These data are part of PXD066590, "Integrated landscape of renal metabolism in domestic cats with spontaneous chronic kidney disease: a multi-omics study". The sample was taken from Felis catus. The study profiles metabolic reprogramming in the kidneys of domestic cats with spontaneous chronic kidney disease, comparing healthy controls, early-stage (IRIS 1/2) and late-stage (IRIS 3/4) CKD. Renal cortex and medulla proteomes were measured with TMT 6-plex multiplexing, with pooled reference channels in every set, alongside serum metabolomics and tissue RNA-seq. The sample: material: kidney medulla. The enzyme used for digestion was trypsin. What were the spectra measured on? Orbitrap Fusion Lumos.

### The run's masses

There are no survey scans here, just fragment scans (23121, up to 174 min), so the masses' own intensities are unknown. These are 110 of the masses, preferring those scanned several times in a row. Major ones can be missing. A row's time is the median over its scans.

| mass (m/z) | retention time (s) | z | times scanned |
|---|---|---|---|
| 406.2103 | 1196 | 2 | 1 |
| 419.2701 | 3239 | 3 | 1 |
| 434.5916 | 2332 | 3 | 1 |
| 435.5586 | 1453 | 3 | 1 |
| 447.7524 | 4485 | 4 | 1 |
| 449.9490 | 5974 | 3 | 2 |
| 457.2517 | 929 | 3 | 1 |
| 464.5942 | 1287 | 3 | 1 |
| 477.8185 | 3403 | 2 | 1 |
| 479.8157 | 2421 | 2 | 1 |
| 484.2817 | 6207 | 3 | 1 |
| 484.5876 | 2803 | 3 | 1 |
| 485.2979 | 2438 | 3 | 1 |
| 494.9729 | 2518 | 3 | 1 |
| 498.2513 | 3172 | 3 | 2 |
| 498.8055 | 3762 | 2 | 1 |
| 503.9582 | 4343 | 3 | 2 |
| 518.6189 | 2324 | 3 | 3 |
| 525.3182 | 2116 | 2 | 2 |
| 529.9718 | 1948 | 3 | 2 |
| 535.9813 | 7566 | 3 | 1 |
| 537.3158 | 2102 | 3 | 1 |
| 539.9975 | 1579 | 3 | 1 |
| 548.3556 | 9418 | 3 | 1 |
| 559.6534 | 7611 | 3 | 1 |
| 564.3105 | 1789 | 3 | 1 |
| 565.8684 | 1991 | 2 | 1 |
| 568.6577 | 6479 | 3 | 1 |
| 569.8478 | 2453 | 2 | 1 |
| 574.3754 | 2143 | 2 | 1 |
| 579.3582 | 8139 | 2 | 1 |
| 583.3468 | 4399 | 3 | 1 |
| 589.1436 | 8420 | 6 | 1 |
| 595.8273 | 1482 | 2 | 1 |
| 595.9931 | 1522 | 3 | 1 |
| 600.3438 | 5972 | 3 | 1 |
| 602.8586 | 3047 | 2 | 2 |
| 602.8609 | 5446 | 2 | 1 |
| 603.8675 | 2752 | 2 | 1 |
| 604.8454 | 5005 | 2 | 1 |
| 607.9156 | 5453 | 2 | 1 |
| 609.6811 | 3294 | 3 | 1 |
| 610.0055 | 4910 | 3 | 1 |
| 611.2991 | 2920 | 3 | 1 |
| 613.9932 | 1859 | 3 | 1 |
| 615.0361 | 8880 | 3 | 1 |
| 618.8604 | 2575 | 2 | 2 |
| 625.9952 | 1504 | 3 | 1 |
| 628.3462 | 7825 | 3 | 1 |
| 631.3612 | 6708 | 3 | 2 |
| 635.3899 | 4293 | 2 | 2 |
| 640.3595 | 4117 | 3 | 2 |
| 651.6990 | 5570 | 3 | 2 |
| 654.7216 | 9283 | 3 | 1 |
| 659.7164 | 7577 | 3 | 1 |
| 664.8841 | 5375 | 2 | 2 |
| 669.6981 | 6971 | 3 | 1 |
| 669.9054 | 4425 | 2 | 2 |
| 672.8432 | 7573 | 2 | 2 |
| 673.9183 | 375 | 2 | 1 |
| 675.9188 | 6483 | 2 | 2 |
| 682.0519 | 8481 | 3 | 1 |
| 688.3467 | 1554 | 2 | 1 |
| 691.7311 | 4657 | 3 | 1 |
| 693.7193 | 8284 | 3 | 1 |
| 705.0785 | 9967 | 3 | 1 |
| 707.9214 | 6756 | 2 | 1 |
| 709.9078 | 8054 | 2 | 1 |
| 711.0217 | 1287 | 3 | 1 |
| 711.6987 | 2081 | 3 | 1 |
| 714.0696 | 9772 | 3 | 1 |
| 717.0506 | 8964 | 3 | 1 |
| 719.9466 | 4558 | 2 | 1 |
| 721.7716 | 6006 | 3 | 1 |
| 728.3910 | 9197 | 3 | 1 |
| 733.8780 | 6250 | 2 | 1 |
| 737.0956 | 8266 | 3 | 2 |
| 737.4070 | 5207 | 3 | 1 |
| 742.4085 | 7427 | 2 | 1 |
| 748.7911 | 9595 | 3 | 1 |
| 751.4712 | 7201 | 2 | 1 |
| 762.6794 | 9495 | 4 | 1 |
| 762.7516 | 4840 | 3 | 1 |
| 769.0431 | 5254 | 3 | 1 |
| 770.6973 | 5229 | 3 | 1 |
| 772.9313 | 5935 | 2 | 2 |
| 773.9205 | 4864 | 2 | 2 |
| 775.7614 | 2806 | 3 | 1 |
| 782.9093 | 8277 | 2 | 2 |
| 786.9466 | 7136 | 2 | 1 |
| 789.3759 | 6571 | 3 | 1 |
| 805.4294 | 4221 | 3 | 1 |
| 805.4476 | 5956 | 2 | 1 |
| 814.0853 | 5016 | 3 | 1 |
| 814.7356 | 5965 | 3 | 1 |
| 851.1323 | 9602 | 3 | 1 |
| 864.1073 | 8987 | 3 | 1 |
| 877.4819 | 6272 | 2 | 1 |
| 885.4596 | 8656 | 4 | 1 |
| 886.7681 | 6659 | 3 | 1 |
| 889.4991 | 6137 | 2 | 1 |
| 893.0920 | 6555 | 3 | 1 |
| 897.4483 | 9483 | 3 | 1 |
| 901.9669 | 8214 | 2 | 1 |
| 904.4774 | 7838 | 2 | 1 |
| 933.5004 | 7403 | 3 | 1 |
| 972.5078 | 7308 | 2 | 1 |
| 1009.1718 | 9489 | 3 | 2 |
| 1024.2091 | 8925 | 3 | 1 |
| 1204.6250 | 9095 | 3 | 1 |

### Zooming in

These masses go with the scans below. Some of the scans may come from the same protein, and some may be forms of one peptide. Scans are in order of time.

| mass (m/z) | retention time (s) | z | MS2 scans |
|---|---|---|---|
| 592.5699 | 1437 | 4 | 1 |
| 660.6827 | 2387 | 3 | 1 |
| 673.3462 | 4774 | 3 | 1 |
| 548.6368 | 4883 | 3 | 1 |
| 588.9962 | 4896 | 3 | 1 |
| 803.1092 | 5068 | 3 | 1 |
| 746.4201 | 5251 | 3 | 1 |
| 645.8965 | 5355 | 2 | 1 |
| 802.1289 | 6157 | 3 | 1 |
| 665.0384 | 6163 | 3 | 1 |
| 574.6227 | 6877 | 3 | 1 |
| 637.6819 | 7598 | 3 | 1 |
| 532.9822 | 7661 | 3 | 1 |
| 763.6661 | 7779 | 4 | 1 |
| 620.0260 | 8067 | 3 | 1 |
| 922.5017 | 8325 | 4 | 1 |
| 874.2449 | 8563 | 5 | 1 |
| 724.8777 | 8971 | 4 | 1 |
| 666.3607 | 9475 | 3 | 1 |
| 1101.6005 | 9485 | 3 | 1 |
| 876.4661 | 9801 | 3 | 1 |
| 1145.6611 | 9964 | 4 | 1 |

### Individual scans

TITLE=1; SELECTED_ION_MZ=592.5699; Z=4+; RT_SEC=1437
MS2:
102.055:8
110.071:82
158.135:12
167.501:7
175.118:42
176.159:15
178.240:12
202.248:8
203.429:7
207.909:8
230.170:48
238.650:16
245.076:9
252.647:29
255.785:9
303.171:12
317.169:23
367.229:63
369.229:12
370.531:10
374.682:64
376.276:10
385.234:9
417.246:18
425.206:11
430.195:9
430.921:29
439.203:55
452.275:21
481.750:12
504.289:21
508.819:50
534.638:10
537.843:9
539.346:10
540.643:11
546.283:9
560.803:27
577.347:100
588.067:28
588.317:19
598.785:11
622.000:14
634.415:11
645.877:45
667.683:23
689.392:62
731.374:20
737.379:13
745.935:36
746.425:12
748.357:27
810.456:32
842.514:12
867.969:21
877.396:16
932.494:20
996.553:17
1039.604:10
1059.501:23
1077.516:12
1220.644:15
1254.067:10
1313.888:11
Proposed peptide: [TMT6plex]-HHEDEISHHIK[TMT6plex]EIER - 99%
Protein: ATPase inhibitor, mitochondrial (A0ABI7ZT71)
Interpreted peaks:
175.118: y1
417.246: y3
546.283: y4
452.275: y5²⁺
508.819: y6²⁺
577.347: y7²⁺
385.234: y7³⁺
645.877: y8²⁺
430.921: y8³⁺
689.392: y9²⁺
745.935: y10²⁺
810.456: y11²⁺
540.643: y11³⁺
867.969: y12²⁺
932.494: y13²⁺
622.000: y13³⁺
667.683: y14³⁺
367.229: b1
504.289: b2
252.647: b2²⁺
317.169: b3²⁺
748.357: b4
374.682: b4²⁺
877.396: b5
439.203: b5²⁺
1077.516: b7
430.195: b5-H2O²⁺
1059.501: b7-H2O
598.785: b8-H2O²⁺
588.067: prec-H2O⁴⁺
588.317: prec-NH3⁴⁺
245.076: ED internal
102.055: E immonium
110.071: H immonium
230.170: cleaved tag

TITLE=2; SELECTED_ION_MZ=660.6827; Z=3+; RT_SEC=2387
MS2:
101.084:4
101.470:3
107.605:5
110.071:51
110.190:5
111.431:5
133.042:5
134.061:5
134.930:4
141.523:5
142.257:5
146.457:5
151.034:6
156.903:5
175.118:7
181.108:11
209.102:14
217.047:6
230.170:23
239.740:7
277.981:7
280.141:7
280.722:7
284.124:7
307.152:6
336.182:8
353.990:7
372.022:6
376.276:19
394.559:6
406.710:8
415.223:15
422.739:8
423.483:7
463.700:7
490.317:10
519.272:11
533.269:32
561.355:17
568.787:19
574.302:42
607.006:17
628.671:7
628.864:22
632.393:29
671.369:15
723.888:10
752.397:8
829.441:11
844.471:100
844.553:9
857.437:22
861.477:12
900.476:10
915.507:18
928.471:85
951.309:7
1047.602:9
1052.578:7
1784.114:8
Proposed peptide: [TMT6plex]-ETNPWAHAPDAANK[TMT6plex] - 99%
Protein: Protein numb homolog (NUMB, A0ABI7ZKK3)
Interpreted peaks:
376.276: y1
490.317: y2
561.355: y3
632.393: y4
844.471: y6
422.739: y6²⁺
915.507: y7
574.302: b3
857.437: b5
928.471: b6
533.269: b7²⁺
568.787: b8²⁺
829.441: a5
900.476: a6
181.108: AH-CO internal
209.102: AH internal
280.141: AHA internal
284.124: APD internal
110.071: H immonium
230.170: cleaved tag

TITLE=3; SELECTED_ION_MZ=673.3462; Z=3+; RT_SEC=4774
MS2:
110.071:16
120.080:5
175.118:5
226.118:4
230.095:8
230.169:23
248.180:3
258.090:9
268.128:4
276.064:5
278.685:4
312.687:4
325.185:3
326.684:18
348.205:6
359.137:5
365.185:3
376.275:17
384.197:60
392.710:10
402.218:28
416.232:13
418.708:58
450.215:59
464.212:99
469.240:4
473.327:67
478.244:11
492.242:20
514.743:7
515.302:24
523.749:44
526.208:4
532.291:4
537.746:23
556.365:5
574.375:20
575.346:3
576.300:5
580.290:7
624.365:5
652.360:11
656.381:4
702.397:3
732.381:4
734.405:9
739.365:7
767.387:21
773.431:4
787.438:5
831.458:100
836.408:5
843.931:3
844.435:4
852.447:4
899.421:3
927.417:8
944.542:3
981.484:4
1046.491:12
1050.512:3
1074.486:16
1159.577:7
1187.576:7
Proposed peptide: [TMT6plex]-GDLHDC[Carbamidomethyl]FIPC[Carbamidomethyl]TPK[TMT6plex] - 99%
Protein: C-1-tetrahydrofolate synthase, cytoplasmic (MTHFD1, A0ABI8A560)
Interpreted peaks:
376.275: y1
473.327: y2
574.375: y3
734.405: y4
831.458: y5
416.232: y5²⁺
944.542: y6
402.218: b2
515.302: b3
652.360: b4
326.684: b4²⁺
767.387: b5
384.197: b5²⁺
927.417: b6
464.212: b6²⁺
1074.486: b7
537.746: b7²⁺
1187.576: b8
556.365: y3-H2O
278.685: y3-H2O²⁺
624.365: a4
899.421: a6
1046.491: a7
1159.577: a8
230.095: PC[Carbamidomethyl]-CO internal
258.090: PC[Carbamidomethyl] internal
276.064: DC[Carbamidomethyl] internal
359.137: PC[Carbamidomethyl]T internal
526.208: LHDC[Carbamidomethyl] internal
110.071: H immonium
120.080: F immonium
230.169: cleaved tag

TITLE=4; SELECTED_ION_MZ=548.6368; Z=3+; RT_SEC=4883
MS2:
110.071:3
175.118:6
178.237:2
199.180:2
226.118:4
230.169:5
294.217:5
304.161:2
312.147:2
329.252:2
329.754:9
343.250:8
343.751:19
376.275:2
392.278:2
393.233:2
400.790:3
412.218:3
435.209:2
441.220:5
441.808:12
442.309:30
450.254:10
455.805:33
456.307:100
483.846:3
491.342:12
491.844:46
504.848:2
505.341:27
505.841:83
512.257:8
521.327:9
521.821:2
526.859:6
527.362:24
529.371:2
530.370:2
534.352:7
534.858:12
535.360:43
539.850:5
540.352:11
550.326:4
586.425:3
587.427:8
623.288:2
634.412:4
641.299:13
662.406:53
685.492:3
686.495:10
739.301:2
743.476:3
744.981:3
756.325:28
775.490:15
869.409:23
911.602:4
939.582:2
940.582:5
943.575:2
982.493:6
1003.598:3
Proposed peptide: [TMT6plex]-YGVIILDEAHER - 99%
Protein: RNA helicase (DHX15, A0ABI7YXM1)
Interpreted peaks:
175.118: y1
304.161: y2
441.220: y3
512.257: y4
641.299: y5
756.325: y6
869.409: y7
435.209: y7²⁺
982.493: y8
393.233: b1
450.254: b2
662.406: b4
775.490: b5
1003.598: b7
623.288: y5-H2O
312.147: y5-H2O²⁺
739.301: y6-NH3
521.327: a3
634.412: a4
110.071: H immonium
230.169: cleaved tag

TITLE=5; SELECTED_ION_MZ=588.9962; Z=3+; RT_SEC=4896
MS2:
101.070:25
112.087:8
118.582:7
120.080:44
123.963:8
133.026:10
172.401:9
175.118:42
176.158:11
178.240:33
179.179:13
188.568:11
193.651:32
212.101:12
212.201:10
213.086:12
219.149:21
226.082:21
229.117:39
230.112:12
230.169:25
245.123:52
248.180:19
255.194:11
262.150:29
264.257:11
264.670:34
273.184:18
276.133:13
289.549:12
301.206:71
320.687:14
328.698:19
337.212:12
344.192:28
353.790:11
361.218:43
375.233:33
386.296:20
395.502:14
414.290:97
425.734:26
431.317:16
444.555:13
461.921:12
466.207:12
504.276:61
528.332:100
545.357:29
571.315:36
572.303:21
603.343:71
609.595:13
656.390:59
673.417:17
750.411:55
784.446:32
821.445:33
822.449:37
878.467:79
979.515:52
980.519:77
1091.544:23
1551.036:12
Proposed peptide: unidentified
Part of the spectrum fits: [TMT6plex]-AINQQTGAFVEISR (3+), giving y1 175.118, y2 262.150, y3 375.233, b2 414.290, y4 504.276, b3 528.332, y5 603.343, b4 656.390, y6 750.411, b5 784.446, y8 878.467, y9 979.515

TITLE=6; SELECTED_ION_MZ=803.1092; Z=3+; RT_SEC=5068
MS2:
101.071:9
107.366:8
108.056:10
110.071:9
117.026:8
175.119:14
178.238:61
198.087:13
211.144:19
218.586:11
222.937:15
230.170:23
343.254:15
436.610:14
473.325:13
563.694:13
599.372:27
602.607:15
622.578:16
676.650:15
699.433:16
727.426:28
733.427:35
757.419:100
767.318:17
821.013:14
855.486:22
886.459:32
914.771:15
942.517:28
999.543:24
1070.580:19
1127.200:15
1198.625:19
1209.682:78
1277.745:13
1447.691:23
Proposed peptide: [TMT6plex]-LQQQQSQQPLLEPSPVTTR - 99%
Protein: Torsin-1A-interacting protein 1 (TOR1AIP1, A0ABI7WCU7)
Interpreted peaks:
175.119: y1
757.419: y7
886.459: y8
999.543: y9
1209.682: y11
343.254: b1
599.372: b3
727.426: b4
855.486: b5
942.517: b6
1070.580: b7
1198.625: b8
699.433: a4
211.144: PL internal
101.071: Q immonium
230.170: cleaved tag

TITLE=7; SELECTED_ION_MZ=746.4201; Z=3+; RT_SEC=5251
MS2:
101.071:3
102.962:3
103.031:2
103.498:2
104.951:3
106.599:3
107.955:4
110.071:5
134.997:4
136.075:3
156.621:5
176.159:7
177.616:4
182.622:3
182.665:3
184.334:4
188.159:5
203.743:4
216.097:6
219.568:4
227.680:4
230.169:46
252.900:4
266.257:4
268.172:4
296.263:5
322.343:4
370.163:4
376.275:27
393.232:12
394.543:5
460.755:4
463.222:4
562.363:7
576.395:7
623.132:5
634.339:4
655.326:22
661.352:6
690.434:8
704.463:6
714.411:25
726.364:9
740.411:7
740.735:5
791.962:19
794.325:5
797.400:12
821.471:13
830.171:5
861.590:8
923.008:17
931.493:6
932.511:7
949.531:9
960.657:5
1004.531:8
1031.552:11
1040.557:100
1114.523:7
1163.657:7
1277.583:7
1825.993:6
Proposed peptide: [TMT6plex]-YFDAATSEYVQK[TMT6plex]K[TMT6plex] - 99%
Protein: Fructose-1,6-bisphosphatase isozyme 2 (FBP2, A0ABI7WG32)
Interpreted peaks:
376.275: y1
861.590: y3
960.657: y4
562.363: y5²⁺
791.962: y10²⁺
923.008: y12²⁺
393.232: b1
655.326: b3
726.364: b4
797.400: b5
1114.523: b8
1277.583: b9
931.493: b12²⁺
740.411: prec-H2O³⁺
740.735: prec-NH3³⁺
101.071: Q immonium
136.075: Y immonium
230.169: cleaved tag

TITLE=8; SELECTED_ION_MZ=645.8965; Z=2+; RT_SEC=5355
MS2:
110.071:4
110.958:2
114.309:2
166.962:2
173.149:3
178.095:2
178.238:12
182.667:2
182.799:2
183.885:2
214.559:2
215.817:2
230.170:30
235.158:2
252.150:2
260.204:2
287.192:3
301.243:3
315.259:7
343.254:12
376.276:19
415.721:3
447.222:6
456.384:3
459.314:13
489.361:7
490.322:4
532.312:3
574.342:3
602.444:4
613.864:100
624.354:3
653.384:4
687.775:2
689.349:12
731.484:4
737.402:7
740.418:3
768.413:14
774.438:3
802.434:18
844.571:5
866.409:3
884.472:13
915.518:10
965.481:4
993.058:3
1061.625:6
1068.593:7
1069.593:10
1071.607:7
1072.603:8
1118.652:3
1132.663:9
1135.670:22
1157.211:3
Proposed peptide: [TMT6plex]-GC[Carbamidomethyl]LELIK[TMT6plex] - 99%
Protein: C-1-tetrahydrofolate synthase, cytoplasmic (MTHFD1, A0ABI8A560)
Interpreted peaks:
376.276: y1
489.361: y2
602.444: y3
731.484: y4
844.571: y5
287.192: b1
447.222: b2
689.349: b4
802.434: b5
915.518: b6
532.312: a3
774.438: a5
230.170: cleaved tag

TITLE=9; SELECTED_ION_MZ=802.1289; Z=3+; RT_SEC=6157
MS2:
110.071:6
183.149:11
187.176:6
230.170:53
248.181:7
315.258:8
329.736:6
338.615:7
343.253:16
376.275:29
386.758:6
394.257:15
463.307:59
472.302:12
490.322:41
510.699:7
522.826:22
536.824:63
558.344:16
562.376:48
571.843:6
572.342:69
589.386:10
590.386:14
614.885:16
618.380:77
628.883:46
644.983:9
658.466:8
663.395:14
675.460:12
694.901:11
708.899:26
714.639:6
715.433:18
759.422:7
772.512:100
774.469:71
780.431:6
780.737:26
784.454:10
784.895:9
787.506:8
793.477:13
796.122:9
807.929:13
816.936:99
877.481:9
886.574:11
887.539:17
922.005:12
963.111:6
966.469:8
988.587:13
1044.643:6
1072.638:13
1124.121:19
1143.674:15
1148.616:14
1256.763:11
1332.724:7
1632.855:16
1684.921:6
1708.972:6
Proposed peptide: [TMT6plex]-AK[TMT6plex]EVGEALC[Carbamidomethyl]TDPLVSK[TMT6plex] - 99%
Protein: Succinate-semialdehyde dehydrogenase (ALDH5A1, A0ABI7ZDB1)
Interpreted peaks:
376.275: y1
463.307: y2
562.376: y3
675.460: y4
772.512: y5
386.758: y5²⁺
887.539: y6
988.587: y7
1148.616: y8
658.466: b2
329.736: b2²⁺
787.506: b3
394.257: b3²⁺
886.574: b4
472.302: b5²⁺
1072.638: b6
536.824: b6²⁺
1143.674: b7
572.342: b7²⁺
1256.763: b8
628.883: b8²⁺
708.899: b9²⁺
759.422: b10²⁺
1632.855: b11
816.936: b11²⁺
922.005: b13²⁺
807.929: b11-H2O²⁺
1044.643: a6
796.122: prec-H2O³⁺
230.170: cleaved tag

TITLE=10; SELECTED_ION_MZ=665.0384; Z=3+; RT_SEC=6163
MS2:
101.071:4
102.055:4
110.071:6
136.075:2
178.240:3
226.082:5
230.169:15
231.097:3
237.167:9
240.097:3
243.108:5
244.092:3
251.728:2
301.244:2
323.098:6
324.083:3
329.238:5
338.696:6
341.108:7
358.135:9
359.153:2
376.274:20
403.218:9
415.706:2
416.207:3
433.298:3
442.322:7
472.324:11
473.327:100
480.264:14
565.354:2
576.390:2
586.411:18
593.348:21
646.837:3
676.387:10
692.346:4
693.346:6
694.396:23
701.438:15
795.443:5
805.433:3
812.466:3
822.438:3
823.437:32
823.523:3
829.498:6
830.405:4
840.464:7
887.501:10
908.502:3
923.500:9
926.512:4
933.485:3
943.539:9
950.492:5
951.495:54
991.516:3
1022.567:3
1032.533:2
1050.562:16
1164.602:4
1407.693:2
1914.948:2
Proposed peptide: [TMT6plex]-SYLTEQVNQDLPK[TMT6plex] - 99%
Protein: phosphoenolpyruvate carboxykinase (GTP) (PCK2, A0ABI7ZXR9)
Interpreted peaks:
376.274: y1
473.327: y2
237.167: y2²⁺
586.411: y3
701.438: y4
829.498: y5
943.539: y6
480.264: b2
593.348: b3
694.396: b4
823.437: b5
951.495: b6
1050.562: b7
1164.602: b8
1407.693: b10
812.466: y5-NH3
926.512: y6-NH3
676.387: b4-H2O
805.433: b5-H2O
933.485: b6-H2O
565.354: a3
795.443: a5
923.500: a6
1022.567: a7
231.097: TE internal
243.108: NQ internal
244.092: QD internal
358.135: NQD internal
359.153: TEQ internal
101.071: Q immonium
102.055: E immonium
136.075: Y immonium
230.169: cleaved tag

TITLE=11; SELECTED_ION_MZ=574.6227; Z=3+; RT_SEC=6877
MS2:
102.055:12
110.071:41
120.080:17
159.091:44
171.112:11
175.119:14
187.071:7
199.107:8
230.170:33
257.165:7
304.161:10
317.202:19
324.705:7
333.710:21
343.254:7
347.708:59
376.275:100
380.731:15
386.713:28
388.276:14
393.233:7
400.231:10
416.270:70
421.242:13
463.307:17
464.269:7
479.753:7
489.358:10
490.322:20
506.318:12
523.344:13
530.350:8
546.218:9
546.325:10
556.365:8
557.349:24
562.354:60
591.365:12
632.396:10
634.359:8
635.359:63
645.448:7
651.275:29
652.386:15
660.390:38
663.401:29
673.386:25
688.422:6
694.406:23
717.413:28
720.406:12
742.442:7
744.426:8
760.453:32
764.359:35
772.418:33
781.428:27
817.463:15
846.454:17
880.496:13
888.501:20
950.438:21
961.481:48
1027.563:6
Proposed peptide: [TMT6plex]-YLEHWLSMEER - 99%
Protein: phosphoenolpyruvate carboxykinase (GTP) (PCK2, A0ABI7ZXR9)
Interpreted peaks:
175.119: y1
304.161: y2
651.275: y5
764.359: y6
950.438: y7
393.233: b1
506.318: b2
635.359: b3
772.418: b4
386.713: b4²⁺
479.753: b5²⁺
744.426: a4
102.055: E immonium
110.071: H immonium
159.091: W immonium
230.170: cleaved tag
Apparently also in the isolation window: [TMT6plex]-FIPTEAIEQSK[TMT6plex] (3+), giving y1 376.275, y2 463.307, b2 490.322, y3 591.365, b4 688.422, y4 720.406, b5 817.463, b6 888.501

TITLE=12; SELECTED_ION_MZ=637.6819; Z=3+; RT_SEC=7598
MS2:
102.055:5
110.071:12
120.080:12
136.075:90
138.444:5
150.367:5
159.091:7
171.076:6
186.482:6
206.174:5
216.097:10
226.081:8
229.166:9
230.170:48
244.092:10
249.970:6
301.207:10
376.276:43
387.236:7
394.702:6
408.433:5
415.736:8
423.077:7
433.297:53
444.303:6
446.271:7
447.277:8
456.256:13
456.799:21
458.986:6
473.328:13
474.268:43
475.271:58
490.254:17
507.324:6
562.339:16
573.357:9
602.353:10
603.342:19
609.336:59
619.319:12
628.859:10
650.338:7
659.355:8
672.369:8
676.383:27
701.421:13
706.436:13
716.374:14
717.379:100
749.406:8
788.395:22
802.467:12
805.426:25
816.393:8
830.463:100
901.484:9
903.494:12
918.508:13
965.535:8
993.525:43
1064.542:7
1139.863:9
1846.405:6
Proposed peptide: [TMT6plex]-EMLNLYIENEGK[TMT6plex] - 99%
Protein: Heat shock 70 kDa protein 4 (HSPA4, A0ABI7ZTF3)
Interpreted peaks:
376.276: y1
433.297: y2
562.339: y3
676.383: y4
805.426: y5
918.508: y6
490.254: b2
603.342: b3
717.379: b4
830.463: b5
993.525: b6
659.355: y4-NH3
788.395: y5-NH3
394.702: y5-NH3²⁺
901.484: y6-NH3
1064.542: y7-NH3
802.467: a5
965.535: a6
216.097: EN-CO internal
226.081: EN-H2O internal
244.092: EN internal
102.055: E immonium
136.075: Y immonium
230.170: cleaved tag

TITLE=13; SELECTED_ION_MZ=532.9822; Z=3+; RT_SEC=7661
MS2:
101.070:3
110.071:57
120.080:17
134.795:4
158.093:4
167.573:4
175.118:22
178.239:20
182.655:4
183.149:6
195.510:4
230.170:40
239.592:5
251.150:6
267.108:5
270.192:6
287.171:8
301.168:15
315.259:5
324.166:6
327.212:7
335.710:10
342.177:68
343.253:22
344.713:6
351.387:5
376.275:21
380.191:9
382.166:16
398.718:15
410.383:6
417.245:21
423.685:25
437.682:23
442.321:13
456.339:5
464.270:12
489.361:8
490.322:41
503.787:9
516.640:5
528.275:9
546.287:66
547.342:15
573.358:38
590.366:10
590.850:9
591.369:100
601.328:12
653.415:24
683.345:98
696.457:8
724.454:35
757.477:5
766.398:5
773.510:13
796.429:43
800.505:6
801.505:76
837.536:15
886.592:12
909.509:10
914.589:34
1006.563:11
Proposed peptide: [TMT6plex]-IFTPLLHEIER - 99%
Protein: Glucose-6-phosphate 1-dehydrogenase (G6PD, A0ABI7VT50)
Interpreted peaks:
175.118: y1
417.245: y3
546.287: y4
683.345: y5
342.177: y5²⁺
796.429: y6
398.718: y6²⁺
909.509: y7
1006.563: y8
503.787: y8²⁺
343.253: b1
490.322: b2
591.369: b3
801.505: b5
914.589: b6
590.850: b8²⁺
158.093: y1-NH3
528.275: y4-H2O
573.358: b3-H2O
315.259: a1
773.510: a5
886.592: a6
251.150: LH internal
267.108: HE internal
380.191: LHE internal
110.071: H immonium
120.080: F immonium
230.170: cleaved tag

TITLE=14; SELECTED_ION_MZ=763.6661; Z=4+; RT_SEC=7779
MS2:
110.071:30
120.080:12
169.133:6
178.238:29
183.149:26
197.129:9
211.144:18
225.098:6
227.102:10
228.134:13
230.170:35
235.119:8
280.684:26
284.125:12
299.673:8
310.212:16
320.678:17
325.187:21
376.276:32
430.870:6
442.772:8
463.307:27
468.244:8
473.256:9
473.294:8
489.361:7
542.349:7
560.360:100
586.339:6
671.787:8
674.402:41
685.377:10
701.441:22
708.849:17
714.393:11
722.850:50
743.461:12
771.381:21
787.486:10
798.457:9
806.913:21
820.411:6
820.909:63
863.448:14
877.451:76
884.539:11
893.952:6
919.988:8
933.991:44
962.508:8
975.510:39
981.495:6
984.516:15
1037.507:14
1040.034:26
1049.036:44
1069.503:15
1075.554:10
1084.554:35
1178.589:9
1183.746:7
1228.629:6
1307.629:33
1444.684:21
Proposed peptide: [TMT6plex]-DQLQTFSEEHPVLLTEAPLNPSK[TMT6plex] - 99%
Protein: a variant or close relative of Actin related protein 1A (ACTR1A, A0ABI7XAL7)
Interpreted peaks:
376.276: y1
463.307: y2
560.360: y3
280.684: y3²⁺
674.402: y4
787.486: y5
884.539: y6
442.772: y6²⁺
473.256: b2
586.339: b3
714.393: b4
962.508: b6
1178.589: b8
1307.629: b9
1444.684: b10
722.850: b10²⁺
771.381: b11²⁺
820.909: b12²⁺
877.451: b13²⁺
933.991: b14²⁺
984.516: b15²⁺
1049.036: b16²⁺
1084.554: b17²⁺
542.349: y3-H2O
975.510: b15-H2O²⁺
1040.034: b16-H2O²⁺
1075.554: b17-H2O²⁺
169.133: PV-CO internal
183.149: PL-CO internal
197.129: PV internal
211.144: PL internal
228.134: LN internal
235.119: HP internal
310.212: PVL internal
325.187: PLN internal
110.071: H immonium
120.080: F immonium
230.170: cleaved tag

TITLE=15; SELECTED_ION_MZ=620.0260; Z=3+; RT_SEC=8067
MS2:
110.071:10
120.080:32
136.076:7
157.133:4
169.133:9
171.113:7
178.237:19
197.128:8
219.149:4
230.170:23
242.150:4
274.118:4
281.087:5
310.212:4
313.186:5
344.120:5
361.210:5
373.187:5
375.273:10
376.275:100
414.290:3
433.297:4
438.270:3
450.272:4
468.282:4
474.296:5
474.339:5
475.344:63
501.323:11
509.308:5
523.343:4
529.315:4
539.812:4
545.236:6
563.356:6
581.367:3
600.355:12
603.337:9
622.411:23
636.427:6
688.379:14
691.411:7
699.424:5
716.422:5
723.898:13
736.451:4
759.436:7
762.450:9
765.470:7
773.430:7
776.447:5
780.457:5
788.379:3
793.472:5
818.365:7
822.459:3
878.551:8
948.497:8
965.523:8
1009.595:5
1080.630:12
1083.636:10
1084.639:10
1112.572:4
Proposed peptide: LGTPVLQALGDGNFVK[TMT6plex] - 99%
Protein: phosphoenolpyruvate carboxykinase (GTP) (PCK2, A0ABI7ZXR9)
Interpreted peaks:
376.275: y1
475.344: y2
622.411: y3
736.451: y4
793.472: y5
965.523: y7
539.812: y8²⁺
171.113: b2
468.282: b5
581.367: b6
780.457: b8
776.447: y5-NH3
948.497: y7-NH3
450.272: b5-H2O
563.356: b6-H2O
691.411: b7-H2O
762.450: b8-H2O
169.133: PV-CO internal
197.128: PV internal
242.150: LQ internal
310.212: PVL internal
313.186: LQA internal
344.120: GDGN internal
438.270: PVLQ internal
509.308: PVLQA internal
120.080: F immonium
230.170: cleaved tag

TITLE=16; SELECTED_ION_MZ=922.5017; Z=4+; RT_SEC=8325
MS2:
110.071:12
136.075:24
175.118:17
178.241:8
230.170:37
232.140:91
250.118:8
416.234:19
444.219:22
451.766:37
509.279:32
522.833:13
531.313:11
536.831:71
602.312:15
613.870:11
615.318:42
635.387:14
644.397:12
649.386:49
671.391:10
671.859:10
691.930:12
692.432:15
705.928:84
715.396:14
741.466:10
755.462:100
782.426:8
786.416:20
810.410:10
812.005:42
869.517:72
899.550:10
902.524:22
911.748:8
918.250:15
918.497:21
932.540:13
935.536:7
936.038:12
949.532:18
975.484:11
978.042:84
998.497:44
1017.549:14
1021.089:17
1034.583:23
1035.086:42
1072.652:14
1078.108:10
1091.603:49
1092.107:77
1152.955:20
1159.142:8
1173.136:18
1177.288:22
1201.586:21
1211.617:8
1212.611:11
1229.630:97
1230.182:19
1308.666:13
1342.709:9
Proposed peptide: [TMT6plex]-GEWIK[TMT6plex]PGAIVIDC[Carbamidomethyl]GINYIPDDTK[TMT6plex]PN[Deamidated]GR - 99%
Protein: C-1-tetrahydrofolate synthase, cytoplasmic (MTHFD1, A0ABI8A560)
Interpreted peaks:
175.118: y1
232.140: y2
444.219: y4
902.524: y6
451.766: y6²⁺
1017.549: y7
509.279: y7²⁺
1229.630: y9
615.318: y9²⁺
1342.709: y10
671.859: y10²⁺
810.410: y12²⁺
975.484: y15²⁺
416.234: b2
602.312: b3
715.396: b4
1072.652: b5
536.831: b5²⁺
613.870: b7²⁺
649.386: b8²⁺
705.928: b9²⁺
755.462: b10²⁺
812.005: b11²⁺
869.517: b12²⁺
949.532: b13²⁺
978.042: b14²⁺
1034.583: b15²⁺
1091.603: b16²⁺
1173.136: b17²⁺
1211.617: y9-H2O
1212.611: y9-NH3
918.250: prec-NH3⁴⁺
671.391: DTK[TMT6plex]P internal
786.416: PDDTK[TMT6plex] internal
136.075: Y immonium
230.170: cleaved tag
918.497: prec-NH3⁴⁺ iso1
1035.086: b15²⁺ iso1
1092.107: b16²⁺ iso1

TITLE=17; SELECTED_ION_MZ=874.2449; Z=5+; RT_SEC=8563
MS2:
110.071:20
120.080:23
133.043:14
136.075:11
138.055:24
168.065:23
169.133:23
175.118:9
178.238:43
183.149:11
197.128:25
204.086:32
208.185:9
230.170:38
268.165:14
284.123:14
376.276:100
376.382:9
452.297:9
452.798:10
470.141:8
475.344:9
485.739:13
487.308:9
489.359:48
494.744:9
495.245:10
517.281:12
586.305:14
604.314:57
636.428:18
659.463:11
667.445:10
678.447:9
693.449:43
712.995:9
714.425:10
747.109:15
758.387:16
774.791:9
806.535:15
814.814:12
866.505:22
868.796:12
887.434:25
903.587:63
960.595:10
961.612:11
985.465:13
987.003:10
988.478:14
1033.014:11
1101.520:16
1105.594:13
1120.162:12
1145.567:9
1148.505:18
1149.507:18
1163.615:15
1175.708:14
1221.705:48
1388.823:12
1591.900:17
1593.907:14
Proposed peptide: [TMT6plex]-EASSPGETC[Carbamidomethyl]PVLVEC[Carbamidomethyl]EDGGC[Carbamidomethyl]FPAHHVIVTVPLGFLK[TMT6plex] - 90%
Protein: Amine oxidase domain-containing protein (PAOX, A0ABI7X9X9)
Interpreted peaks:
376.276: y1
489.359: y2
636.428: y3
693.449: y4
806.535: y5
903.587: y6
452.297: y6²⁺
517.281: b3
604.314: b4
758.387: b6
887.434: b7
988.478: b8
1148.505: b9
586.305: b4-H2O
169.133: PV-CO internal
197.128: PV internal
268.165: PLG internal
284.123: PGE internal
110.071: H immonium
120.080: F immonium
133.043: C(cam) immonium
230.170: cleaved tag
452.798: y6²⁺ iso1
1149.507: b9 iso1

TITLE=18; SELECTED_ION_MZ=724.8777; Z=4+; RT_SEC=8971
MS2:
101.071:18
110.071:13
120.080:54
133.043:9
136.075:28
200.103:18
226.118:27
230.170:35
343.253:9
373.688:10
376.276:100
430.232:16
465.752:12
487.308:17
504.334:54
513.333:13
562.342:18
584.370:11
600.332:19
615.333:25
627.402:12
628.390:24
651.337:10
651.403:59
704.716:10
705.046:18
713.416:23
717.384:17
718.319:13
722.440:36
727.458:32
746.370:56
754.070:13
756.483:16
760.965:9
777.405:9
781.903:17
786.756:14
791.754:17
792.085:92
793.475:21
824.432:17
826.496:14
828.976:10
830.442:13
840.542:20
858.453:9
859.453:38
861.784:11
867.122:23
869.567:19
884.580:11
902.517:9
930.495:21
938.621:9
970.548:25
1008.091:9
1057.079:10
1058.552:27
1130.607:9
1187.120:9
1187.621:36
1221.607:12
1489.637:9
Proposed peptide: [TMT6plex]-QEQMLAQYIESFTQGSIEAHK[TMT6plex] - 99%
Protein: Dipeptidyl aminopeptidase III (P3H1, A0ABI8ASH2)
Interpreted peaks:
376.276: y1
513.333: y2
584.370: y3
713.416: y4
826.496: y5
970.548: y7
600.332: y9²⁺
717.384: y11²⁺
781.903: y12²⁺
615.333: b3
746.370: b4
859.453: b5
930.495: b6
1058.552: b7
1221.607: b8
101.071: Q immonium
110.071: H immonium
120.080: F immonium
136.075: Y immonium
230.170: cleaved tag
Apparently also in the isolation window: [TMT6plex]-LLGNVLVC[Carbamidomethyl]VLAHHFGHDFNPQVQAAFQK[TMT6plex] (5+), giving y2 504.334, b4 627.402, y3 651.403, y4 722.440, y5 793.475, b7 938.621

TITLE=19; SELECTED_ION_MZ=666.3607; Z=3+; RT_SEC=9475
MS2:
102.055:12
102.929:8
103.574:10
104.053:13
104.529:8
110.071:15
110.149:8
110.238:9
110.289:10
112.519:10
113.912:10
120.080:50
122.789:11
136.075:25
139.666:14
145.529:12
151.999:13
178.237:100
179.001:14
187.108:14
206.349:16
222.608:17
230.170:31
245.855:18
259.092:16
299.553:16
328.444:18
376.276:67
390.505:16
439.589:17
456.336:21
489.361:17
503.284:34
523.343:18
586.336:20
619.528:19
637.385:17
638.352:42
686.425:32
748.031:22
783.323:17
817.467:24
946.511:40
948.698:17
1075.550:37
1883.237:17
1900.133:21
Proposed peptide: [TMT6plex]-IIETMEEVADNFK[TMT6plex] - 99%
Protein: DNA mismatch repair protein (MSH6, A0ABI7X665)
Interpreted peaks:
376.276: y1
523.343: y2
637.385: y3
456.336: b2
686.425: b4
817.467: b5
946.511: b6
1075.550: b7
102.055: E immonium
104.053: M immonium
120.080: F immonium
230.170: cleaved tag

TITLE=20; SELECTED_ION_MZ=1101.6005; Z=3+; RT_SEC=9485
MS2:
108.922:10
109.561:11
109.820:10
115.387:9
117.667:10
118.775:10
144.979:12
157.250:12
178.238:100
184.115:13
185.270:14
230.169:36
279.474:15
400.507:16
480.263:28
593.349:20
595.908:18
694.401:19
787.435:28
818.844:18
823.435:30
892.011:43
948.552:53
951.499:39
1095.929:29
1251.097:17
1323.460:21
Relative to scan 10, the neutral mass is about 1309.69 Da heavier. Shared peaks include scan 10's b2, b3, b4, b5 and b6. Moved by the same mass, divided by the ion's charge: that scan's y2²⁺ to 892.011 (y14²⁺ here).
Proposed peptide: [TMT6plex]-SYLTEQVNQDLPK[TMT6plex]EVLAELEALEGR - 90%
Protein: phosphoenolpyruvate carboxykinase (GTP) (PCK2, A0ABI7ZXR9)
Interpreted peaks:
787.435: y7
892.011: y14²⁺
948.552: y15²⁺
480.263: b2
593.349: b3
694.401: b4
823.435: b5
951.499: b6
1095.929: prec-NH3³⁺
230.169: cleaved tag

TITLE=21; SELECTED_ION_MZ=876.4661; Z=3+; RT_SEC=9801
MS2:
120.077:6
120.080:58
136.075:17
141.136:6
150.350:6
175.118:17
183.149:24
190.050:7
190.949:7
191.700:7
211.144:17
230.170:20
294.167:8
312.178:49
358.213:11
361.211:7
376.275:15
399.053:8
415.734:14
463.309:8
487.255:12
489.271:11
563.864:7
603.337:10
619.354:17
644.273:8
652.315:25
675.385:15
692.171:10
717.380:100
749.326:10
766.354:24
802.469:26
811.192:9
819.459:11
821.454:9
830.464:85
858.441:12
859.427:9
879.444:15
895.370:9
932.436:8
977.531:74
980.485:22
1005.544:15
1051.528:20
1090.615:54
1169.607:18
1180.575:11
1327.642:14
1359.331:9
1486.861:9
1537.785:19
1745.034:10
Proposed peptide: [TMT6plex]-MLENIFLPLFEATINPQDHR - 99%
Protein: AMP deaminase (AMPD3, A0ABI7YFY0)
Interpreted peaks:
175.118: y1
312.178: y2
652.315: y5
766.354: y6
879.444: y7
980.485: y8
1051.528: y9
1180.575: y10
1327.642: y11
1537.785: y13
361.211: b1
603.337: b3
717.380: b4
830.464: b5
977.531: b6
1090.615: b7
294.167: y2-H2O
749.326: y6-NH3
802.469: a5
183.149: LP-CO internal
211.144: LP internal
358.213: FLP internal
487.255: PLFE internal
120.080: F immonium
230.170: cleaved tag

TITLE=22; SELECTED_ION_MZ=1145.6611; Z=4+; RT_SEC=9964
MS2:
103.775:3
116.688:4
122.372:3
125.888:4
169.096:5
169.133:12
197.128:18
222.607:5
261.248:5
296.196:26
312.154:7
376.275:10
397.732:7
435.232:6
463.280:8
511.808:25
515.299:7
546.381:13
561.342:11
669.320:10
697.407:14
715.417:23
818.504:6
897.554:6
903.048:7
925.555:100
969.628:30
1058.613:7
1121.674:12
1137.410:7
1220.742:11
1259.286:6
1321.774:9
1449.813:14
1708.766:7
Proposed peptide: [TMT6plex]-VADLSPIPVVLYSVPANTGLDLPVDAVVTLSQHPNIVGIK[TMT6plex] - 90%
Protein: 4-hydroxy-2-oxoglutarate aldolase, mitochondrial (HOGA1, A0ABI7Y803)
Interpreted peaks:
376.275: y1
546.381: y3
969.628: y7
1321.774: y10
903.048: y15²⁺
1058.613: y18²⁺
515.299: b3
715.417: b5
925.555: b7
1121.674: b9
1220.742: b10
697.407: b5-H2O
897.554: a7
169.096: PA internal
169.133: PV-CO internal
197.128: PV internal
296.196: PVV internal
312.154: PVD internal

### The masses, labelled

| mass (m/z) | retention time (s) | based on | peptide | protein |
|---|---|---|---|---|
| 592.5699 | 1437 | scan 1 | [TMT6plex]-HHEDEISHHIK[TMT6plex]EIER | ATPase inhibitor, mitochondrial (A0ABI7ZT71) |
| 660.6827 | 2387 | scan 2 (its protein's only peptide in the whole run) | [TMT6plex]-ETNPWAHAPDAANK[TMT6plex] | NUMB (rests on one peptide) |
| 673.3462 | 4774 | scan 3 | [TMT6plex]-GDLHDC[Carbamidomethyl]FIPC[Carbamidomethyl]TPK[TMT6plex] | MTHFD1 |
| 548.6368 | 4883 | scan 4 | [TMT6plex]-YGVIILDEAHER | DHX15 |
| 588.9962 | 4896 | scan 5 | unknown | - |
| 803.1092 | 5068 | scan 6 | [TMT6plex]-LQQQQSQQPLLEPSPVTTR | TOR1AIP1 |
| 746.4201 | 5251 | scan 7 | [TMT6plex]-YFDAATSEYVQK[TMT6plex]K[TMT6plex] | FBP2 |
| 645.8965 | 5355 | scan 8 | [TMT6plex]-GC[Carbamidomethyl]LELIK[TMT6plex] | MTHFD1 |
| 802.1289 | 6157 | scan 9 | [TMT6plex]-AK[TMT6plex]EVGEALC[Carbamidomethyl]TDPLVSK[TMT6plex] | ALDH5A1 |
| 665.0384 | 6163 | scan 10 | [TMT6plex]-SYLTEQVNQDLPK[TMT6plex] | PCK2 |
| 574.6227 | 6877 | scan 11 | [TMT6plex]-YLEHWLSMEER | PCK2 |
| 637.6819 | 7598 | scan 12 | [TMT6plex]-EMLNLYIENEGK[TMT6plex] | HSPA4 |
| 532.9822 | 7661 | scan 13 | [TMT6plex]-IFTPLLHEIER | G6PD |
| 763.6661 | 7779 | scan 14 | [TMT6plex]-DQLQTFSEEHPVLLTEAPLNPSK[TMT6plex] | a variant or close relative of ACTR1A |
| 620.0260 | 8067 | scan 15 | LGTPVLQALGDGNFVK[TMT6plex] | PCK2 |
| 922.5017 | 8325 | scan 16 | [TMT6plex]-GEWIK[TMT6plex]PGAIVIDC[Carbamidomethyl]GINYIPDDTK[TMT6plex]PN[Deamidated]GR | MTHFD1 |
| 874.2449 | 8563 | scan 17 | [TMT6plex]-EASSPGETC[Carbamidomethyl]PVLVEC[Carbamidomethyl]EDGGC[Carbamidomethyl]FPAHHVIVTVPLGFLK[TMT6plex] | PAOX |
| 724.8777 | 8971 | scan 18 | [TMT6plex]-QEQMLAQYIESFTQGSIEAHK[TMT6plex] | P3H1 |
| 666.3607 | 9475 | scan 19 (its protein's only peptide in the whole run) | [TMT6plex]-IIETMEEVADNFK[TMT6plex] | MSH6 (rests on one peptide) |
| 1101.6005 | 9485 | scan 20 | [TMT6plex]-SYLTEQVNQDLPK[TMT6plex]EVLAELEALEGR | PCK2 |
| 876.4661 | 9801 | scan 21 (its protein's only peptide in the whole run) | [TMT6plex]-MLENIFLPLFEATINPQDHR | AMPD3 (rests on one peptide) |
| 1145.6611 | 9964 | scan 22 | [TMT6plex]-VADLSPIPVVLYSVPANTGLDLPVDAVVTLSQHPNIVGIK[TMT6plex] | HOGA1 |

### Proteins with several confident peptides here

- Scans 3, 8 and 16: 3 peptides of C-1-tetrahydrofolate synthase, cytoplasmic (MTHFD1, A0ABI8A560). These scans cover residues 138-157 and 224-250 of its 935 residues.
- Scans 10, 11, 15 and 20: 4 peptides of phosphoenolpyruvate carboxykinase (GTP) (PCK2, A0ABI7ZXR9). These scans cover residues 194-209, 511-521 and 612-636 of its 640 residues.